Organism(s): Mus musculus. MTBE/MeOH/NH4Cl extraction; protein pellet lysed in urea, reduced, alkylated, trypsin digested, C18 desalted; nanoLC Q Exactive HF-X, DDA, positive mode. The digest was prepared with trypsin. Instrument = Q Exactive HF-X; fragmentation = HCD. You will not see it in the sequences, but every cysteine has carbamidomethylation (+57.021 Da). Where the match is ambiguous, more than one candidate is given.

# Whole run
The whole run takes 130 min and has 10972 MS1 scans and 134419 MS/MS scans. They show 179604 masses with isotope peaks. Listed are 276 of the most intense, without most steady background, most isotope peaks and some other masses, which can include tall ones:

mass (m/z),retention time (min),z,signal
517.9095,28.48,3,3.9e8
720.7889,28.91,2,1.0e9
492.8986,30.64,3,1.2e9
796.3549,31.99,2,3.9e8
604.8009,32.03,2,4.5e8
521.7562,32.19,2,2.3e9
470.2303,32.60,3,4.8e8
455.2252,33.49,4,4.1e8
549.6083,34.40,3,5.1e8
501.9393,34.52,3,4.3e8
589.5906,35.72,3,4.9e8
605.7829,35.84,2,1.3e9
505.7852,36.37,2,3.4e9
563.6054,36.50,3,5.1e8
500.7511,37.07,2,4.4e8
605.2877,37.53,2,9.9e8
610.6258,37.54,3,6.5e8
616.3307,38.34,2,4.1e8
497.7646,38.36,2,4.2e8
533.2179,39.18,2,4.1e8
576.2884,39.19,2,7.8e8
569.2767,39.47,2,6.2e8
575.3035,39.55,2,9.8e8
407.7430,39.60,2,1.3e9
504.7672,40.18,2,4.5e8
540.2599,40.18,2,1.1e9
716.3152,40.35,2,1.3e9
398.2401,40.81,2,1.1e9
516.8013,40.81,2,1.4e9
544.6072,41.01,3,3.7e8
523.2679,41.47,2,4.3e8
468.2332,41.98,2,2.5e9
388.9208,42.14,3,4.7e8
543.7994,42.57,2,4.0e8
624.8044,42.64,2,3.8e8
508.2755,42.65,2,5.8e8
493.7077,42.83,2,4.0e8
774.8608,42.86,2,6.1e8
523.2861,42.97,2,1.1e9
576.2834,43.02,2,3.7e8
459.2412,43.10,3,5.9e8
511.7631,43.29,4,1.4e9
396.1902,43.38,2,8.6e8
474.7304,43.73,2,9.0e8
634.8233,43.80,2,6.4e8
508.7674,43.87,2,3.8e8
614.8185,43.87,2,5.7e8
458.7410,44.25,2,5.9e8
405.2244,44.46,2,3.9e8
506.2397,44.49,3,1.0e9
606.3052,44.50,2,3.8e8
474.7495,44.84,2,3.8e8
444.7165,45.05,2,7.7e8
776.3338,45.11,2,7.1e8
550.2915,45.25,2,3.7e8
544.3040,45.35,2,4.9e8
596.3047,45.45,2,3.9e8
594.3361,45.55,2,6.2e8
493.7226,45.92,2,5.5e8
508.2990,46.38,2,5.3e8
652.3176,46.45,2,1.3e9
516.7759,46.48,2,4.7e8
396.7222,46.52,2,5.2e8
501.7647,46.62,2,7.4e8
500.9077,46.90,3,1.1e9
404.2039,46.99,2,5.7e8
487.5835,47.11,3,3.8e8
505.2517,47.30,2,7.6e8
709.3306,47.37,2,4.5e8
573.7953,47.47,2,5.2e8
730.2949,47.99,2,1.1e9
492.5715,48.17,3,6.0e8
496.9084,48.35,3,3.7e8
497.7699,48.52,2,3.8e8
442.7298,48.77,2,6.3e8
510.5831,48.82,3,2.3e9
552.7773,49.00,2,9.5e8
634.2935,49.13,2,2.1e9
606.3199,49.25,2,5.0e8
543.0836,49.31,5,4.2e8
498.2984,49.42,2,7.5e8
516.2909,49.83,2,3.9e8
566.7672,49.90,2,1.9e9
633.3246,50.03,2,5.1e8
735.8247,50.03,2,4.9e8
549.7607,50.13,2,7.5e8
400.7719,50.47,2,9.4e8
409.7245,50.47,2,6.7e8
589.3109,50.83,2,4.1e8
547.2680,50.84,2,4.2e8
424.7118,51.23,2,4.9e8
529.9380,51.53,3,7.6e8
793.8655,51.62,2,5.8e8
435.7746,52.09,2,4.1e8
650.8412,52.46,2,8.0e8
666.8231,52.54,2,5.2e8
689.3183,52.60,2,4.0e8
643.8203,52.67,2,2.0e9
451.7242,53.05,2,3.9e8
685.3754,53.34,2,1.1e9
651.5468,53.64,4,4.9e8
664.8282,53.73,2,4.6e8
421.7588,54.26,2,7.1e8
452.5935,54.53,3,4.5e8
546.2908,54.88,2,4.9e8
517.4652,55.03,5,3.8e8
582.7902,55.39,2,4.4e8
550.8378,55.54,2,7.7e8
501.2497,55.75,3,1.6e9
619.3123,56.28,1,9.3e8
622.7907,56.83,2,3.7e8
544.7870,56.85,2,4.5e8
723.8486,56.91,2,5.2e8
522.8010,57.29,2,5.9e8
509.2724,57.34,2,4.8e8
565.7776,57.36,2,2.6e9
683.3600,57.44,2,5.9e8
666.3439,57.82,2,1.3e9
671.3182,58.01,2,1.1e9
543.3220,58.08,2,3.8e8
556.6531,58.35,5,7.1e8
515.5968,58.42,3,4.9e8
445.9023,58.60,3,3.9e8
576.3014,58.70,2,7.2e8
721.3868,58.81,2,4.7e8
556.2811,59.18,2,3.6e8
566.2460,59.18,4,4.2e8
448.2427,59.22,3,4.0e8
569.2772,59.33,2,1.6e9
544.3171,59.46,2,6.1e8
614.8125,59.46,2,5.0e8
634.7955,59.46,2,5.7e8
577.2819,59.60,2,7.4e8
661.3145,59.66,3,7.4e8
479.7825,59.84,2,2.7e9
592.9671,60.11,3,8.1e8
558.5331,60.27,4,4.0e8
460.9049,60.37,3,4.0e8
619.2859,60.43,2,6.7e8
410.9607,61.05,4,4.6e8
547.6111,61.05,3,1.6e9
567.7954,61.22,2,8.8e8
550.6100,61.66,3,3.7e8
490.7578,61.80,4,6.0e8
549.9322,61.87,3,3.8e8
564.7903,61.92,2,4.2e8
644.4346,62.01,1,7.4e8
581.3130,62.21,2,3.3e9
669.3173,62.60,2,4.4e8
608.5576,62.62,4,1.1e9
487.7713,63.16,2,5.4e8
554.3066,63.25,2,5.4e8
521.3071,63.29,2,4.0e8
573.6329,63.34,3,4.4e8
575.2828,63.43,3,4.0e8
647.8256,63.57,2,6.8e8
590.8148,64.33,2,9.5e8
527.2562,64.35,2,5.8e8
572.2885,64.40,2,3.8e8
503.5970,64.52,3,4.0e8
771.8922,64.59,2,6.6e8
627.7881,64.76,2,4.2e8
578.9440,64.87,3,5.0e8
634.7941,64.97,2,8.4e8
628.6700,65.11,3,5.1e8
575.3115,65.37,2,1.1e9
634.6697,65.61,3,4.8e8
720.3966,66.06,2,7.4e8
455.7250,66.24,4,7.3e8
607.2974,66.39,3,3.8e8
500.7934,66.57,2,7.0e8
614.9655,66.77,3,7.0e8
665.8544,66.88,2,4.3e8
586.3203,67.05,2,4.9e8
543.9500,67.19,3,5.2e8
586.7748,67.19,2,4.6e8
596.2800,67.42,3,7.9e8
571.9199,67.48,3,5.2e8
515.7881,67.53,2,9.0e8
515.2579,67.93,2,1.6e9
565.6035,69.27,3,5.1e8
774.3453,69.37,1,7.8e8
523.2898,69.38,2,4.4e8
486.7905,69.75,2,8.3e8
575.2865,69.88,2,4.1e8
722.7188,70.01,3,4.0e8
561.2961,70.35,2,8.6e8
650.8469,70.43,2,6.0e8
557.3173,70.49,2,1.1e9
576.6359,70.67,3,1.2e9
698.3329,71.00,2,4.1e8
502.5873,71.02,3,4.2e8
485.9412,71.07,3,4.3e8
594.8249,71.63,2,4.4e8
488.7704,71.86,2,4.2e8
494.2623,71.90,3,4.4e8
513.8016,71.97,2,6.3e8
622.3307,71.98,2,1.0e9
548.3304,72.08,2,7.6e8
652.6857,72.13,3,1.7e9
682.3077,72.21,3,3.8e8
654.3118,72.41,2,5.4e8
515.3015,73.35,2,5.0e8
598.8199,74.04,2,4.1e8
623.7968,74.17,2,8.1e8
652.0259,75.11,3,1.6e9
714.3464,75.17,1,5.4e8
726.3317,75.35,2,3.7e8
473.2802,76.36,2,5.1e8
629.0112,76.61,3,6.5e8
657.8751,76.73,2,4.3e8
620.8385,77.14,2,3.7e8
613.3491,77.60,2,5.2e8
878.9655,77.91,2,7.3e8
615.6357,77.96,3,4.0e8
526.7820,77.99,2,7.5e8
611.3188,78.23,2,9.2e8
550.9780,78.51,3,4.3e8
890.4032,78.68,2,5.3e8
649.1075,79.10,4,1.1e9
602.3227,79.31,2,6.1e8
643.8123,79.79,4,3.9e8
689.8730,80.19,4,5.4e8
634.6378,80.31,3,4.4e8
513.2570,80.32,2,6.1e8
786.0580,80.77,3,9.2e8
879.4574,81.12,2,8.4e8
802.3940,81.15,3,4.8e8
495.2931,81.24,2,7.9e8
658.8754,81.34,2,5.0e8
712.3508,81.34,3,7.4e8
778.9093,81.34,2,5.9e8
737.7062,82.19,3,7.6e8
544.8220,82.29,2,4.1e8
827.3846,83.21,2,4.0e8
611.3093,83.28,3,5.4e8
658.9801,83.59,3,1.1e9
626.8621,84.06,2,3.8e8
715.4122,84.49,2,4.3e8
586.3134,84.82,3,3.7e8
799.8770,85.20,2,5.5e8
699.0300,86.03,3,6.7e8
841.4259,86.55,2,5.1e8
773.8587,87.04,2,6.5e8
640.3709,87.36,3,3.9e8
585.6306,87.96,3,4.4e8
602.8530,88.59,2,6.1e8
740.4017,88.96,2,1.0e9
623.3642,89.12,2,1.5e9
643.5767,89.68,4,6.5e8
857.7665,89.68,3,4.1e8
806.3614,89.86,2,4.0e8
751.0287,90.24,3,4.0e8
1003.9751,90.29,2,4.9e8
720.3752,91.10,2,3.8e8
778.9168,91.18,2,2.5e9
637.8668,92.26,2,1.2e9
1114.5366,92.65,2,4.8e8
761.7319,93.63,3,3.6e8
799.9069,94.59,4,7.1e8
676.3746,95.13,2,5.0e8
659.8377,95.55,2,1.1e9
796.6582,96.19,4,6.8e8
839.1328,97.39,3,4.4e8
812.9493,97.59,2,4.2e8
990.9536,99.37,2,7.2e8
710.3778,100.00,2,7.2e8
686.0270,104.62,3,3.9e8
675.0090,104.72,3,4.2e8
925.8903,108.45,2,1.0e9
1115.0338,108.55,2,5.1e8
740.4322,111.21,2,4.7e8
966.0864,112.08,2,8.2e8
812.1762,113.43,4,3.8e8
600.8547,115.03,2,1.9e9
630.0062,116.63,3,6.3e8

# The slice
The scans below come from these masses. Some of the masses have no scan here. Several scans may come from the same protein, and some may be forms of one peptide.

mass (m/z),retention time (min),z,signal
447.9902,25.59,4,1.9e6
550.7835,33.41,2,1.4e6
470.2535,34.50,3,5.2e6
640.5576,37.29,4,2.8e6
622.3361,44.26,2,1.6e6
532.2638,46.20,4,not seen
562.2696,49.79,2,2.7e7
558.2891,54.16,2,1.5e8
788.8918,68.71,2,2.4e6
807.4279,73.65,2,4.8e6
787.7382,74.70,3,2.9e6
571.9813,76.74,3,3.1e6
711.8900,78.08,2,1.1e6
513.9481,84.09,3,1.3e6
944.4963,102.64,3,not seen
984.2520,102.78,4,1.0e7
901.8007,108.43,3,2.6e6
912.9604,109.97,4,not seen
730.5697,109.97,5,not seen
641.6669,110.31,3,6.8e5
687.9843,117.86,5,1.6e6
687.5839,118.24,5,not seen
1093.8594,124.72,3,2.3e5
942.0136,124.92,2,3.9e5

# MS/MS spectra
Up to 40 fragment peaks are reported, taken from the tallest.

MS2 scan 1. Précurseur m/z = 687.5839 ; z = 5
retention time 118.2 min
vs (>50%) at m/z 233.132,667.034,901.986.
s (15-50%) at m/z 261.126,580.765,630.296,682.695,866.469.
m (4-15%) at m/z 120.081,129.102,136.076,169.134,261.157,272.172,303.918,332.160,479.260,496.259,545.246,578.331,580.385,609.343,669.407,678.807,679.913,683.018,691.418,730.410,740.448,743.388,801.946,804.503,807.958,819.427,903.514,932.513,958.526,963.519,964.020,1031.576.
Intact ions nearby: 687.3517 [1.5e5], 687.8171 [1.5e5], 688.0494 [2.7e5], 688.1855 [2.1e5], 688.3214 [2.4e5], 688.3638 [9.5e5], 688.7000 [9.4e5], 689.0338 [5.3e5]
Peak identities:
imm(F)	120.081
y1-H2O+	129.102
y5++	332.160
y6+	819.427
y7+	932.513
b8-H2O+	963.519
y8+	1031.576
Rank 1: HLEIFNQVVCALINLVIAQVQVLRDQLCK
Confidence: toss-up
Another precursor seems to contribute: M(ox)LAEDELRDAVLLVFANK/3 at m/z 688.37, with b2+ 261.126, y2+ 261.157, y4+ 479.260, y5+ 578.331, y6+ 691.418, y7+ 804.503

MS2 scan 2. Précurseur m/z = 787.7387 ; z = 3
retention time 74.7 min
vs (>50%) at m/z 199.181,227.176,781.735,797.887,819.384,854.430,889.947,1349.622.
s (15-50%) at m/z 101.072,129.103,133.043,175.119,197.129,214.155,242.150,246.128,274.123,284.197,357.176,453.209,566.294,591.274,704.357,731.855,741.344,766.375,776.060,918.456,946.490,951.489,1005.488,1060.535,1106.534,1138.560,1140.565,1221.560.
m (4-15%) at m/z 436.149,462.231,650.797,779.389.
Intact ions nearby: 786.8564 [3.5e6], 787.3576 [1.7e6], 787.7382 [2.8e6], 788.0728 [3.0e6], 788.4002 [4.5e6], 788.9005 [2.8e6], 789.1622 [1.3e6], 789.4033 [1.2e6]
Peak identities:
a1+	101.072
imm(C(cam))	133.043
y1+	175.119
a2+	214.155
b2+	242.150
int. LC-CO	246.128
int. LC	274.123
b4-NH3+	453.209
b5-NH3+	566.294
y12++	741.344
y6+	766.375
precursor-H2O+++	781.735
y13++	797.887
y14++	854.430
y15++	889.947
y16++	946.490
y8+	951.489
y18++	1060.535
Rank 1: QLNNLALLCQNQGKYEAVER
Confidence: very likely
Another precursor seems to contribute: ILGADTSVDLEETGR/2 at m/z 788.40, with b2+ 227.176, b3+ 284.197, y4+ 462.231, y5+ 591.274, y6+ 704.357, y7+ 819.384, y8+ 918.456, y9+ 1005.488, y10+ 1106.534, y11+ 1221.560, y13+ 1349.622

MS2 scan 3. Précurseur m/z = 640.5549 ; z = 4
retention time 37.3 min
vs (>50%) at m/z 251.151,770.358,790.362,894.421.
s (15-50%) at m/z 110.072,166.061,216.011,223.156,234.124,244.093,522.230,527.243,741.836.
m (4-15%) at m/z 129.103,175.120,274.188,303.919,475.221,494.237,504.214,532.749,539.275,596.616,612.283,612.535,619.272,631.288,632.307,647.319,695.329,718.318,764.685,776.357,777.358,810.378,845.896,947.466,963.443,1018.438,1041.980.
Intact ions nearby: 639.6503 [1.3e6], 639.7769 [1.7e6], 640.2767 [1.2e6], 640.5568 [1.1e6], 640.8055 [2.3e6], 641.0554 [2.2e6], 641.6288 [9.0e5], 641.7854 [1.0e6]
Peak identities:
imm(H)	110.072
y1+	175.120
a2+	223.156
int. QD	244.093
b2+	251.151
y2+	274.188
int. PEASH	522.230
y8++	532.749
y15+++	596.616
y21++++	612.283
y21++++ 13C	612.535
y11++	718.318
y20+++	770.358
y13++	810.378
y14++	845.896
y15++	894.421
y18++	1041.980
Rank 1: IHPEASHPAAIQQDSCEEREVR
Confidence: very likely

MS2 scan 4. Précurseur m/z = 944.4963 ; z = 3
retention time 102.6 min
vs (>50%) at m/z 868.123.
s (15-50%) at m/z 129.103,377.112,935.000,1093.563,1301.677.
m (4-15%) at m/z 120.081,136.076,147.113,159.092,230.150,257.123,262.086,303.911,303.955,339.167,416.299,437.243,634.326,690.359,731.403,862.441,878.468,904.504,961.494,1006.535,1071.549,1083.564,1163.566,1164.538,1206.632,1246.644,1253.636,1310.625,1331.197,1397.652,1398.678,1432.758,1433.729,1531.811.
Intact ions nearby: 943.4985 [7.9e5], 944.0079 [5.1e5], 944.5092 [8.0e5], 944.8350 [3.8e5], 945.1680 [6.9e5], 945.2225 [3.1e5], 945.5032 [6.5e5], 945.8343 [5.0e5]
Peak identities:
imm(F)	120.081
y1-H2O+	129.103
imm(Y)	136.076
y1+	147.113
b2+	230.150
y3+	416.299
int. PPLE	437.243
y6+	731.403
y23+++	868.123
y7+	878.468
y8+	1006.535
y19++	1083.564
y9+	1093.563
y23++	1301.677
Rank 1: TKPPLEPGTVLYEAELSQFAEDIRK
Confidence: very likely
Another precursor seems to contribute: TCDISFSDPDDLLNFK/2 at m/z 943.93, with b2+ 262.086, b3+ 377.112, y8+ 961.494, y10+ 1163.566, y11+ 1310.625, y12+ 1397.652

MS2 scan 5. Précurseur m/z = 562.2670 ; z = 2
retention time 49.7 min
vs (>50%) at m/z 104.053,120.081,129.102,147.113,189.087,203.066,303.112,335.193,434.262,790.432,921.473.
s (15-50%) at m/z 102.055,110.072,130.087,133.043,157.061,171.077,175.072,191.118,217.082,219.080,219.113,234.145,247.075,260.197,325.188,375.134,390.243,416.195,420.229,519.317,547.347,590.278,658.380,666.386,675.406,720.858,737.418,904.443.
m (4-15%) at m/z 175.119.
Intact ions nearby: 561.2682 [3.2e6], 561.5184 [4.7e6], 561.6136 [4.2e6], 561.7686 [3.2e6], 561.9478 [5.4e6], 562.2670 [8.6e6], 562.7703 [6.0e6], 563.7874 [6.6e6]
Peak identities:
imm(M)	104.053
y1-H2O+	129.102
y1-NH3+	130.087
y1+	147.113
int. TS-H2O	171.077
a2+	175.072
int. TS	189.087
b2+	203.066
int. DM-CO	219.080
y2+	234.145
int. DM	247.075
y3+	335.193
int. MDQ	375.134
y4+	434.262
y5+	547.347
y6-NH3+	658.380
y6+	675.406
y7+	790.432
y8-NH3+	904.443
y8+	921.473
Rank 1: SDMDQIVTSK
Confidence: near certain

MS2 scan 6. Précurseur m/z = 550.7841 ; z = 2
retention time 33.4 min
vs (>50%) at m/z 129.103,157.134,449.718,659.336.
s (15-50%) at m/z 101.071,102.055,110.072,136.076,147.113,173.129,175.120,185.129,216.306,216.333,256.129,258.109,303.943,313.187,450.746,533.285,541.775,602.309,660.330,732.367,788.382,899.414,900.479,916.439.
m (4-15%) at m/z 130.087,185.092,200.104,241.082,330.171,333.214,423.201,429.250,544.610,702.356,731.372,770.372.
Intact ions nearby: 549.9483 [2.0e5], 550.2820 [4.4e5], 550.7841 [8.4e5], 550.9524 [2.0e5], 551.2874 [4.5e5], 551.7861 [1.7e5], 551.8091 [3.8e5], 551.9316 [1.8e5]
Peak identities:
imm(Q)	101.071
imm(E)	102.055
y1-H2O+	129.103
y1-NH3+	130.087
y1+	147.113
a2+	157.134
b2+	185.129
int. QE	258.109
b3+	313.187
y7++	330.171
y3+	333.214
y9-H2O++	449.718
precursor-H2O++	541.775
y6+	602.309
y7+	659.336
y8-H2O+	770.372
y8+	788.382
y9-NH3+	899.414
y9+	916.439
Rank 1: AIQEGPGDSVK
Confidence: near certain

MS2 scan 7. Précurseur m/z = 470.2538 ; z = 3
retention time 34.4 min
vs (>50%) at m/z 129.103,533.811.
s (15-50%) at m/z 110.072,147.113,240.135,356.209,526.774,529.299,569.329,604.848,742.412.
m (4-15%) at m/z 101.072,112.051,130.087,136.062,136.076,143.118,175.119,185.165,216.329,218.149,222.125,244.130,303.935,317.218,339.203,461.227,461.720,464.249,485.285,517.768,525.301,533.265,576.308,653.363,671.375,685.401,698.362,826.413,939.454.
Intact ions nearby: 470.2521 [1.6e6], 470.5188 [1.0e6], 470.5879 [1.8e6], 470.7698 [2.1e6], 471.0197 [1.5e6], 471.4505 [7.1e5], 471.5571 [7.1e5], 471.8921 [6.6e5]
Peak identities:
imm(H)	110.072
y1-H2O+	129.103
y1-NH3+	130.087
y1+	147.113
y2+	218.149
b2-H2O+	240.135
y3+	317.218
b3-H2O+	339.203
y9-H2O++	461.227
y9-NH3++	461.720
precursor-H2O+++	464.249
y10-H2O++	517.768
y10++	526.774
y5+	529.299
y11++	576.308
y9+	939.454
Rank 1: EKVLGTDHPDVAK
Confidence: near certain

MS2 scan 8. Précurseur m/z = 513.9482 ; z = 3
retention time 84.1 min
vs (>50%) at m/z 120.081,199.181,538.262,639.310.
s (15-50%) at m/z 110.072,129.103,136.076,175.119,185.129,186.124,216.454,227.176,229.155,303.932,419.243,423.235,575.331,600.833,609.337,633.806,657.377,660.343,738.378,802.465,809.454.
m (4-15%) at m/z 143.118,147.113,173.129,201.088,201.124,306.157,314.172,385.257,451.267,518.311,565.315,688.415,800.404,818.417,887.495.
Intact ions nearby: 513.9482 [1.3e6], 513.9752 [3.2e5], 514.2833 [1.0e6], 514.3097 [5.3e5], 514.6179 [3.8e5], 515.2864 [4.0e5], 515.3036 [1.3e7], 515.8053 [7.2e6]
Peak identities:
imm(F)	120.081
imm(Y)	136.076
y1+	175.119
y3+	451.267
y5+	609.337
b5+	660.343
b7-H2O+	800.404
y7+	809.454
b7+	818.417
Rank 1: RLENFASLSALYR
Confidence: near certain

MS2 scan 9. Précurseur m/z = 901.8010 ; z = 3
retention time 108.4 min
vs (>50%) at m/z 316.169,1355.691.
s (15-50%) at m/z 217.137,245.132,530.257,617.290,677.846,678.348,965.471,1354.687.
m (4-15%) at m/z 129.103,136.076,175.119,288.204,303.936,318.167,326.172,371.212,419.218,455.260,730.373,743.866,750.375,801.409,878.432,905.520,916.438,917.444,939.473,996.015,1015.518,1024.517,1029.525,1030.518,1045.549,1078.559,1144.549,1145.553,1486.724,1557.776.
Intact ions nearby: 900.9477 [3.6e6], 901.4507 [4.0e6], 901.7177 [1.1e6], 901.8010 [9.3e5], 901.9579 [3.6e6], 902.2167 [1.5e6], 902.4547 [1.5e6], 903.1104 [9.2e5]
Compared with scan 4, the neutral mass is about 128.09 Da lighter. Shifted by that mass: scan 4's y7+ to 750.375 (y6+ here), y8+ to 878.432 (y7+ here), y9+ to 965.471 (y8+ here).
Peak identities:
imm(Y)	136.076
y1+	175.119
y2+	288.204
y6+	750.375
y7+	878.432
y8+	965.471
y9+	1078.559
Rank 1: TKPPLEPGTVLYEAELSQFAEDIR
Confidence: very likely

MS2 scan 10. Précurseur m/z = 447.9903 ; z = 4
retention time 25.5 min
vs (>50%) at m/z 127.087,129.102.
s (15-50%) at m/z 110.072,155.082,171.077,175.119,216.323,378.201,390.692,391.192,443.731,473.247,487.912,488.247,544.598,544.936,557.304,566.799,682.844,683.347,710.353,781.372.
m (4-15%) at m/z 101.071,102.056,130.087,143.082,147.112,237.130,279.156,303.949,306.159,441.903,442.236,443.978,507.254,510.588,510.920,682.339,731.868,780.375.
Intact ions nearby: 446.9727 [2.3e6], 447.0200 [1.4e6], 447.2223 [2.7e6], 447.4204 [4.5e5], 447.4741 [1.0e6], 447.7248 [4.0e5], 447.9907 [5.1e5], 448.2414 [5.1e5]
Peak identities:
imm(Q)	101.071
imm(E)	102.056
y1+	175.119
y10+++	378.201
precursor-NH3++++	443.731
precursor-NH3++++ 13C	443.978
y10++	566.799
y13++	710.353
Rank 1: KLQGTEPRPSSSSMKR
Confidence: toss-up

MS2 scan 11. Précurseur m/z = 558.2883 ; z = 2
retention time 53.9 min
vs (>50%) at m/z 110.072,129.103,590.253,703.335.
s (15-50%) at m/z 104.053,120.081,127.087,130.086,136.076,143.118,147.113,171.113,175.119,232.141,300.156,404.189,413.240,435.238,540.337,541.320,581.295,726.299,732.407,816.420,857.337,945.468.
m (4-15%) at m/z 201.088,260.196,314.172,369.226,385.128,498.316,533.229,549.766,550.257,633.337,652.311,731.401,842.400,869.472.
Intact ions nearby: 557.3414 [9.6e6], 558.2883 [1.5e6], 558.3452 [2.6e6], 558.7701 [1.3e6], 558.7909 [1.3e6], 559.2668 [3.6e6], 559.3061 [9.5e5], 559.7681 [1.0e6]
Peak identities:
a2+	143.118
b2+	171.113
y1+	175.119
int. AE	201.088
y2+	232.141
b3+	300.156
int. AEL	314.172
y4+	404.189
b4+	413.240
y5+	533.229
y6+	590.253
y7+	703.335
y8+	816.420
y9+	945.468
Rank 1: VAELLGEGDGR
Confidence: near certain

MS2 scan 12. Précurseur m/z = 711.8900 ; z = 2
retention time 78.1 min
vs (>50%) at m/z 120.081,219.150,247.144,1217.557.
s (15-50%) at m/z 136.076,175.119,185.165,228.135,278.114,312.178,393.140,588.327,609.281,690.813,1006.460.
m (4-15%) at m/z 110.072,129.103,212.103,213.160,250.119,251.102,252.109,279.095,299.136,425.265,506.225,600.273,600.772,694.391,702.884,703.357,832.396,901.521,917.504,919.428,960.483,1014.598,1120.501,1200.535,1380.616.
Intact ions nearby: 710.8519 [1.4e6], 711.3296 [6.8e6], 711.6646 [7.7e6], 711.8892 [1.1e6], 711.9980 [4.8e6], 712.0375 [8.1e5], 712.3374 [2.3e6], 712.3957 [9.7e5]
Peak identities:
imm(H)	110.072
y1+	175.119
precursor-H2O++	702.884
y8+	901.521
y9+	1014.598
Rank 1: EAAHLLNDALSIR
Confidence: very likely

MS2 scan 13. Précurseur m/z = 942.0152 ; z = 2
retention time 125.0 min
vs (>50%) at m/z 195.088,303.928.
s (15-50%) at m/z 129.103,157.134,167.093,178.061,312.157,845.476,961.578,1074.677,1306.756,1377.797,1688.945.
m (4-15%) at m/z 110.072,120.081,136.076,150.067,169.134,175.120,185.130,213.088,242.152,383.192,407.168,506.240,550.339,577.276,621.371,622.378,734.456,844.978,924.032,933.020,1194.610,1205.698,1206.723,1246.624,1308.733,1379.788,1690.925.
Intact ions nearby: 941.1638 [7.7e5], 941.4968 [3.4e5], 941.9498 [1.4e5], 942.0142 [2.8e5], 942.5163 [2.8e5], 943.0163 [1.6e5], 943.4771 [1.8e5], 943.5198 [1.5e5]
Peak identities:
imm(H)	110.072
imm(Y)	136.076
int. LA-CO	157.134
a2+	167.093
y1+	175.120
int. LA	185.130
b2+	195.088
int. PD	213.088
int. PDV	312.157
int. PDVA	383.192
b4+	407.168
b5+	506.240
y4+	550.339
b6+	577.276
y5+	621.371
y6+	734.456
y15++	844.978
y15++ 13C	845.476
precursor-H2O++	933.020
y8+	961.578
y9+	1074.677
y10+	1205.698
y11+	1306.756
y12+	1377.797
y15+	1688.945
b16-H2O+	1690.925
Rank 1: GHPDVATMLNILALVYR
Confidence: near certain

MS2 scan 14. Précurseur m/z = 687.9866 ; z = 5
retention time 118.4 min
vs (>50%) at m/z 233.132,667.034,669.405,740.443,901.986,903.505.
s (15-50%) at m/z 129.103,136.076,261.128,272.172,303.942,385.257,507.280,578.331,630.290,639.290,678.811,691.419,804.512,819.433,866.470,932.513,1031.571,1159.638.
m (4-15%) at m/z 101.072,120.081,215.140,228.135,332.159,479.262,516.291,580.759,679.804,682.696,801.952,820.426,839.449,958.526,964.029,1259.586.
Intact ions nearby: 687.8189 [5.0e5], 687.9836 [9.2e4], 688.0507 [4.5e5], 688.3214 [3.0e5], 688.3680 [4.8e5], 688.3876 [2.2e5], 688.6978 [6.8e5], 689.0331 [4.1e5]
Peak identities:
imm(Q)	101.072
imm(F)	120.081
y1-H2O+	129.103
y5++	332.159
y8-H2O++	507.280
y8++	516.291
y6+	819.433
y7+	932.513
y8+	1031.571
y9+	1159.638
Rank 1: HLEIFNQVVCALINLVIAQVQVLRDQLCK as its M+2 isotope
Confidence: long shot

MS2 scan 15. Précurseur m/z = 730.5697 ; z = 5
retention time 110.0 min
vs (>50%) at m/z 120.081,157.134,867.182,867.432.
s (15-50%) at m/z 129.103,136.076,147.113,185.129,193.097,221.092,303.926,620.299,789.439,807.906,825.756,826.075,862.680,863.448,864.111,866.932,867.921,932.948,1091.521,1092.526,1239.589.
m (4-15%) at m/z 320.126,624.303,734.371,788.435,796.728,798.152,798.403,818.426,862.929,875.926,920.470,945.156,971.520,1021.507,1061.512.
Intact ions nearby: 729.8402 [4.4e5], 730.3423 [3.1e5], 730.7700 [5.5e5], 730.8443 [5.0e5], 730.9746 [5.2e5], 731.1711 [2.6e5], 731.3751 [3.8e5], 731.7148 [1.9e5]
Peak identities:
imm(F)	120.081
y1-H2O+	129.103
y1+	147.113
a2+	157.134
b2+	185.129
y21+++	796.728
y22+++	825.756
y23+++	863.448
b9+	1061.512
Rank 1: ALFEKEVDELSQSFHATQDSAQLKEGLQQLMK
Confidence: toss-up

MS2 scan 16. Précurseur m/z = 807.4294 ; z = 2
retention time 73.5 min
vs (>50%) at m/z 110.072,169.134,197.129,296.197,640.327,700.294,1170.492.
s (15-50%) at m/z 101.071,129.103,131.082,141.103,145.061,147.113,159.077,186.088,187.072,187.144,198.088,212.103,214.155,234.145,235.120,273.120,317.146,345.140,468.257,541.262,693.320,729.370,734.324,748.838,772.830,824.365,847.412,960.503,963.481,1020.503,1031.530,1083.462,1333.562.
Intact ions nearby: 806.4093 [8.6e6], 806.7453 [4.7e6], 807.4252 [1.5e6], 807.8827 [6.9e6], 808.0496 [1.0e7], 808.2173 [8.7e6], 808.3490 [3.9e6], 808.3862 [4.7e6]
Peak identities:
a1+	101.071
y1-H2O+	129.103
y1+	147.113
a2+	214.155
y6+	734.324
y7+	847.412
y8+	960.503
y9+	1031.530
Rank 1: QLNNLALLCQNQGK
Confidence: very likely
Another precursor seems to contribute: APNYSCVMTGSWDK/2 at m/z 808.35, with y6+ 693.320, y7+ 824.365, y9+ 1083.462, y10+ 1170.492, y11+ 1333.562

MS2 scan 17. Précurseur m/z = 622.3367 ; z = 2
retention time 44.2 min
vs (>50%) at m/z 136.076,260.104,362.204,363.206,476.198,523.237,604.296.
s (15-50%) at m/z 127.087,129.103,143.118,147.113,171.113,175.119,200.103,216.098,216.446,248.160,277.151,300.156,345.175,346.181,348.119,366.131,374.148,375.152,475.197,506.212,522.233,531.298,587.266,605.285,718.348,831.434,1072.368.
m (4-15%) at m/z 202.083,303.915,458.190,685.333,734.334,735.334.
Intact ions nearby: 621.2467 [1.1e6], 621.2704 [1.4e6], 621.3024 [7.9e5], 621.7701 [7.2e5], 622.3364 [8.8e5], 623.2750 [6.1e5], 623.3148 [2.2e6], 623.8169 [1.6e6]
Relative to scan 11, this peptide measures about 128.10 Da heavier. The peaks in common include that scan's b2+ and b3+. Shifted by that mass: that scan's y6+ to 718.348 (y7+ here), y7+ to 831.434 (y8+ here).
Peak identities:
y1-H2O+	129.103
a2+	143.118
y1+	147.113
b2+	171.113
b3+	300.156
y7+	718.348
y8+	831.434
Rank 1: VAELLGEGDGRK
Confidence: very likely

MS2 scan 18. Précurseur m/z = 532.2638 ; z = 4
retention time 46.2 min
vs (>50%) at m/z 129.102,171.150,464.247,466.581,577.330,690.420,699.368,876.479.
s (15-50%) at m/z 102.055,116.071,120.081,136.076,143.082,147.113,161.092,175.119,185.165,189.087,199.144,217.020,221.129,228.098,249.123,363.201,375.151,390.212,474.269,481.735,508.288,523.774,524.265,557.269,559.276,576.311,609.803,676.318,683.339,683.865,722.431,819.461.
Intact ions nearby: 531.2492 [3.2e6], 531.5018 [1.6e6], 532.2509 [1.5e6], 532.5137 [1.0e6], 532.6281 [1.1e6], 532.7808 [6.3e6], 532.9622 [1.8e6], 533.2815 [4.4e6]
Peak identities:
imm(E)	102.055
imm(Y)	136.076
y1+	175.119
a2+	185.165
y8++	481.735
y17+++	676.318
Rank 1: VLEAGEKHYHPSCALCVR
Confidence: toss-up
Another precursor seems to contribute: STGELLTTSR/2 at m/z 532.78, with b2+ 189.087, y3+ 363.201, b4+ 375.151, y4+ 464.247, y5+ 577.330, y7+ 819.461, y8+ 876.479

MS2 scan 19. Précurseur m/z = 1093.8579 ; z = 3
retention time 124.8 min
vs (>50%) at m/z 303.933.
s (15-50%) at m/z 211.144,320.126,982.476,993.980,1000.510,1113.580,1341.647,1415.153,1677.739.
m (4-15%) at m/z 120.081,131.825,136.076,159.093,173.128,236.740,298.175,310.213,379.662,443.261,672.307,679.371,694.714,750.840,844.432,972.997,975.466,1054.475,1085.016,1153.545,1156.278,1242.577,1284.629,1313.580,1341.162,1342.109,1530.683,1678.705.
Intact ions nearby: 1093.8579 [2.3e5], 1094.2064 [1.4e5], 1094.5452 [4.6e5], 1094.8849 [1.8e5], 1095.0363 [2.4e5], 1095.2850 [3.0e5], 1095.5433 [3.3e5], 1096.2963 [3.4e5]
Peak identities:
imm(F)	120.081
imm(Y)	136.076
b3-H2O+	320.126
y18++	975.466
y9+	982.476
y11+	1242.577
y24++	1284.629
y12+	1313.580
y25++	1341.647
y26++	1415.153
Rank 1: YSSIFNALFTN(deam)AHGESLLAEMGCYGLGVTR
Confidence: toss-up
Competing matches: YSSIFN(deam)ALFTNAHGESLLAEMGCYGLGVTR [long shot]; YSSIFNALFTNAHGESLLAEMGCYGLGVTR as its M+1 isotope [long shot]

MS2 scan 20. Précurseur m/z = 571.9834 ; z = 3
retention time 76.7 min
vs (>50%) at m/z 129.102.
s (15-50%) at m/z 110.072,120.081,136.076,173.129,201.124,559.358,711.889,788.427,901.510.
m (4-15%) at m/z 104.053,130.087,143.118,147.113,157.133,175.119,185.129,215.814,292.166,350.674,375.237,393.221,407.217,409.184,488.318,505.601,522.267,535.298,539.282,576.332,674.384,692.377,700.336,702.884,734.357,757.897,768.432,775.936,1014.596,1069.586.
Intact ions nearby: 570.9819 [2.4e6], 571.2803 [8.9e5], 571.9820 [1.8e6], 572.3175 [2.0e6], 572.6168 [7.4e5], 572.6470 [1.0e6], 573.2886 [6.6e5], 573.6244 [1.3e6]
Compared with scan 12, the neutral mass is about 291.16 Da heavier. Shared peaks include scan 12's y1+, y8+ and y9+.
Peak identities:
imm(H)	110.072
imm(Y)	136.076
int. AL-CO	157.133
int. LS-CO	173.129
y1+	175.119
int. AL	185.129
int. LS	201.124
b2+	292.166
b6++	350.674
y3+	375.237
b7++	407.217
int. EAAH	409.184
y4+	488.318
y5+	559.358
y10++	576.332
y6+	674.384
b6+	700.336
y13-H2O++	702.884
y13++	711.889
y14++	775.936
y7+	788.427
y8+	901.510
y9+	1014.596
Rank 1: YKEAAHLLNDALSIR
Confidence: near certain

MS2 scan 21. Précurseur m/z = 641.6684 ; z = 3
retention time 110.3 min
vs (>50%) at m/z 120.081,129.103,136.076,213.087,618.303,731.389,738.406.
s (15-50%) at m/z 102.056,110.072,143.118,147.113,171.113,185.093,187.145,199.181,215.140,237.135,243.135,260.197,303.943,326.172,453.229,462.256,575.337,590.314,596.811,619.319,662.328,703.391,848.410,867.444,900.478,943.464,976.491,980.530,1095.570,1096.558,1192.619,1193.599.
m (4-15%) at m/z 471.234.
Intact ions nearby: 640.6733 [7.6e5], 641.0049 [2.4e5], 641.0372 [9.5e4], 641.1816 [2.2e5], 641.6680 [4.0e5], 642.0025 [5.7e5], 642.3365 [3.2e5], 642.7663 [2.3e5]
Peak identities:
imm(E)	102.056
imm(H)	110.072
imm(F)	120.081
y1-H2O+	129.103
imm(Y)	136.076
y1+	147.113
int. PD-CO	185.093
int. PD	213.087
int. IE-CO	215.140
b2+	237.135
int. IE	243.135
y2+	260.197
int. IPD	326.172
b4-H2O+	453.229
y4+	462.256
b4+	471.234
y5+	575.337
y10++	596.811
b5+	618.303
a6+	703.391
b6+	731.389
y6+	738.406
y7+	867.444
b8+	943.464
y8+	980.530
y9+	1095.570
y10+	1192.619
Rank 1: VHSFFIPDIEYLSDLK
Confidence: near certain

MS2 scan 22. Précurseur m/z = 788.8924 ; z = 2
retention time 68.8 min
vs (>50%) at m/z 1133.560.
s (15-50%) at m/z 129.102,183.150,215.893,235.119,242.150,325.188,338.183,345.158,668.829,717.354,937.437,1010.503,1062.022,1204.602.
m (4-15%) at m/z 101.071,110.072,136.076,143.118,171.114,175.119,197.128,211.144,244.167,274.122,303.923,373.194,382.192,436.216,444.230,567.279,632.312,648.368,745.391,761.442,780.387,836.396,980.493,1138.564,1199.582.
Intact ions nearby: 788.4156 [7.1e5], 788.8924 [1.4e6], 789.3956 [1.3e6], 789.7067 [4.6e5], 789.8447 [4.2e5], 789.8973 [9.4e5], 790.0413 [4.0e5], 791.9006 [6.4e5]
Peak identities:
imm(Q)	101.071
a2+	143.118
b2+	171.114
y1+	175.119
b3+	242.150
int. AAM	274.122
int. AAMA	345.158
b4+	373.194
b5+	444.230
y10++	567.279
precursor-NH3++	780.387
y7+	836.396
y8+	937.437
b11-H2O+	980.493
y10+	1133.560
y11+	1204.602
Rank 1: VAAMAPVTAEGFQER
Confidence: near certain

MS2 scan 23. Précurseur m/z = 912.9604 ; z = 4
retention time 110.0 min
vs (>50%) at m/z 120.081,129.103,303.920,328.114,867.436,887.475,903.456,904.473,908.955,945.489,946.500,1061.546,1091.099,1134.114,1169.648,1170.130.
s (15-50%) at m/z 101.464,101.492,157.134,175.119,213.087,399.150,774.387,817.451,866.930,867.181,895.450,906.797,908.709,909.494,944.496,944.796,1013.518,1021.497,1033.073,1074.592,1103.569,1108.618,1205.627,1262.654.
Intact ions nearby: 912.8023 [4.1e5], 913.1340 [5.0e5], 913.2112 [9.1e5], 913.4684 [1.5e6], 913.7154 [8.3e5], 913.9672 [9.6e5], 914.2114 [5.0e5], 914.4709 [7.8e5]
Peak identities:
imm(F)	120.081
y1-H2O+	129.103
a2+	157.134
b7+	817.451
y30++++	866.930
y30++++ 13C	867.181
y30++++ 13C2	867.436
precursor-NH3++++	908.709
precursor-NH3++++ 13C	908.955
b25+++	944.796
y8+	946.500
y18++	1013.518
y9+	1074.592
Rank 1: ALFEKEVDELSQSFHATQDSAQLKEGLQQLMK
Confidence: toss-up

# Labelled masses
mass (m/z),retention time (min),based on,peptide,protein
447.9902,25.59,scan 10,KLQGTEPRPSSSSMKR (uncertain),"Klc4, if the peptide is right"
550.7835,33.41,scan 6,AIQEGPGDSVK,Klc4
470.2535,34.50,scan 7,EKVLGTDHPDVAK,Klc4
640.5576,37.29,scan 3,IHPEASHPAAIQQDSCEEREVR,Niban1
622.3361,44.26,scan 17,VAELLGEGDGRK,Klc4
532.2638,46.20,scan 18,VLEAGEKHYHPSCALCVR (uncertain),"Ablim2, if the peptide is right"
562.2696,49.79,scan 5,SDMDQIVTSK,Niban1
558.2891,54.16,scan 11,VAELLGEGDGR,Klc4
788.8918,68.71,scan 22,VAAMAPVTAEGFQER,Znf622
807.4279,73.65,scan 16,QLNNLALLCQNQGK,Klc4 (or a close relative)
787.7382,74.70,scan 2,QLNNLALLCQNQGKYEAVER,Klc4
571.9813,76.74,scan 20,YKEAAHLLNDALSIR,Klc4
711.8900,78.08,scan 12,EAAHLLNDALSIR,Klc4
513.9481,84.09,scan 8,RLENFASLSALYR,Nudt19
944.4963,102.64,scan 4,TKPPLEPGTVLYEAELSQFAEDIRK,Niban1
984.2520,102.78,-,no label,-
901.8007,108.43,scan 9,TKPPLEPGTVLYEAELSQFAEDIR,Niban1
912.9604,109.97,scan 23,ALFEKEVDELSQSFHATQDSAQLKEGLQQLMK (uncertain),"Niban1, if the peptide is right"
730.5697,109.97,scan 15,ALFEKEVDELSQSFHATQDSAQLKEGLQQLMK (uncertain),"Niban1, if the peptide is right"
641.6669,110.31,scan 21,VHSFFIPDIEYLSDLK,Znf622
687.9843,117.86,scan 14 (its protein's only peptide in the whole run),HLEIFNQVVCALINLVIAQVQVLRDQLCK as its M+2 isotope (only a guess),"Usp34, if the peptide is right (rests on one peptide)"
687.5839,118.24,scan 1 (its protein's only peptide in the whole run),HLEIFNQVVCALINLVIAQVQVLRDQLCK (uncertain),"Usp34, if the peptide is right (rests on one peptide)"
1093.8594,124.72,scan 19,YSSIFNALFTN(deam)AHGESLLAEMGCYGLGVTR (only a guess),"Pars2, if the peptide is right"
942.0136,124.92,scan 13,GHPDVATMLNILALVYR,Klc4

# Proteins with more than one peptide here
- Scans 2, 6, 7, 11, 12, 13, 16, 17 and 20: 9 peptides of Kinesin light chain 4 (Klc4, Q9DBS5). These scans cover residues 248-264, 269-283, 326-358 and 506-528 of its 619 residues. 1 of the peptides could also come from a close relative. Scan 10 may belong here too.
- Scans 3, 4, 5 and 9: 4 peptides of Protein Niban 1 (Niban1, Q3UW53). These scans cover residues 61-85, 310-319 and 741-762 of its 926 residues. Scans 15 and 23 may belong here too.
- Scans 21 and 22: 2 peptides of Cytoplasmic 60S subunit biogenesis factor ZNF622 (Znf622, Q91VY9). These scans cover residues 36-50 and 273-288 of its 476 residues.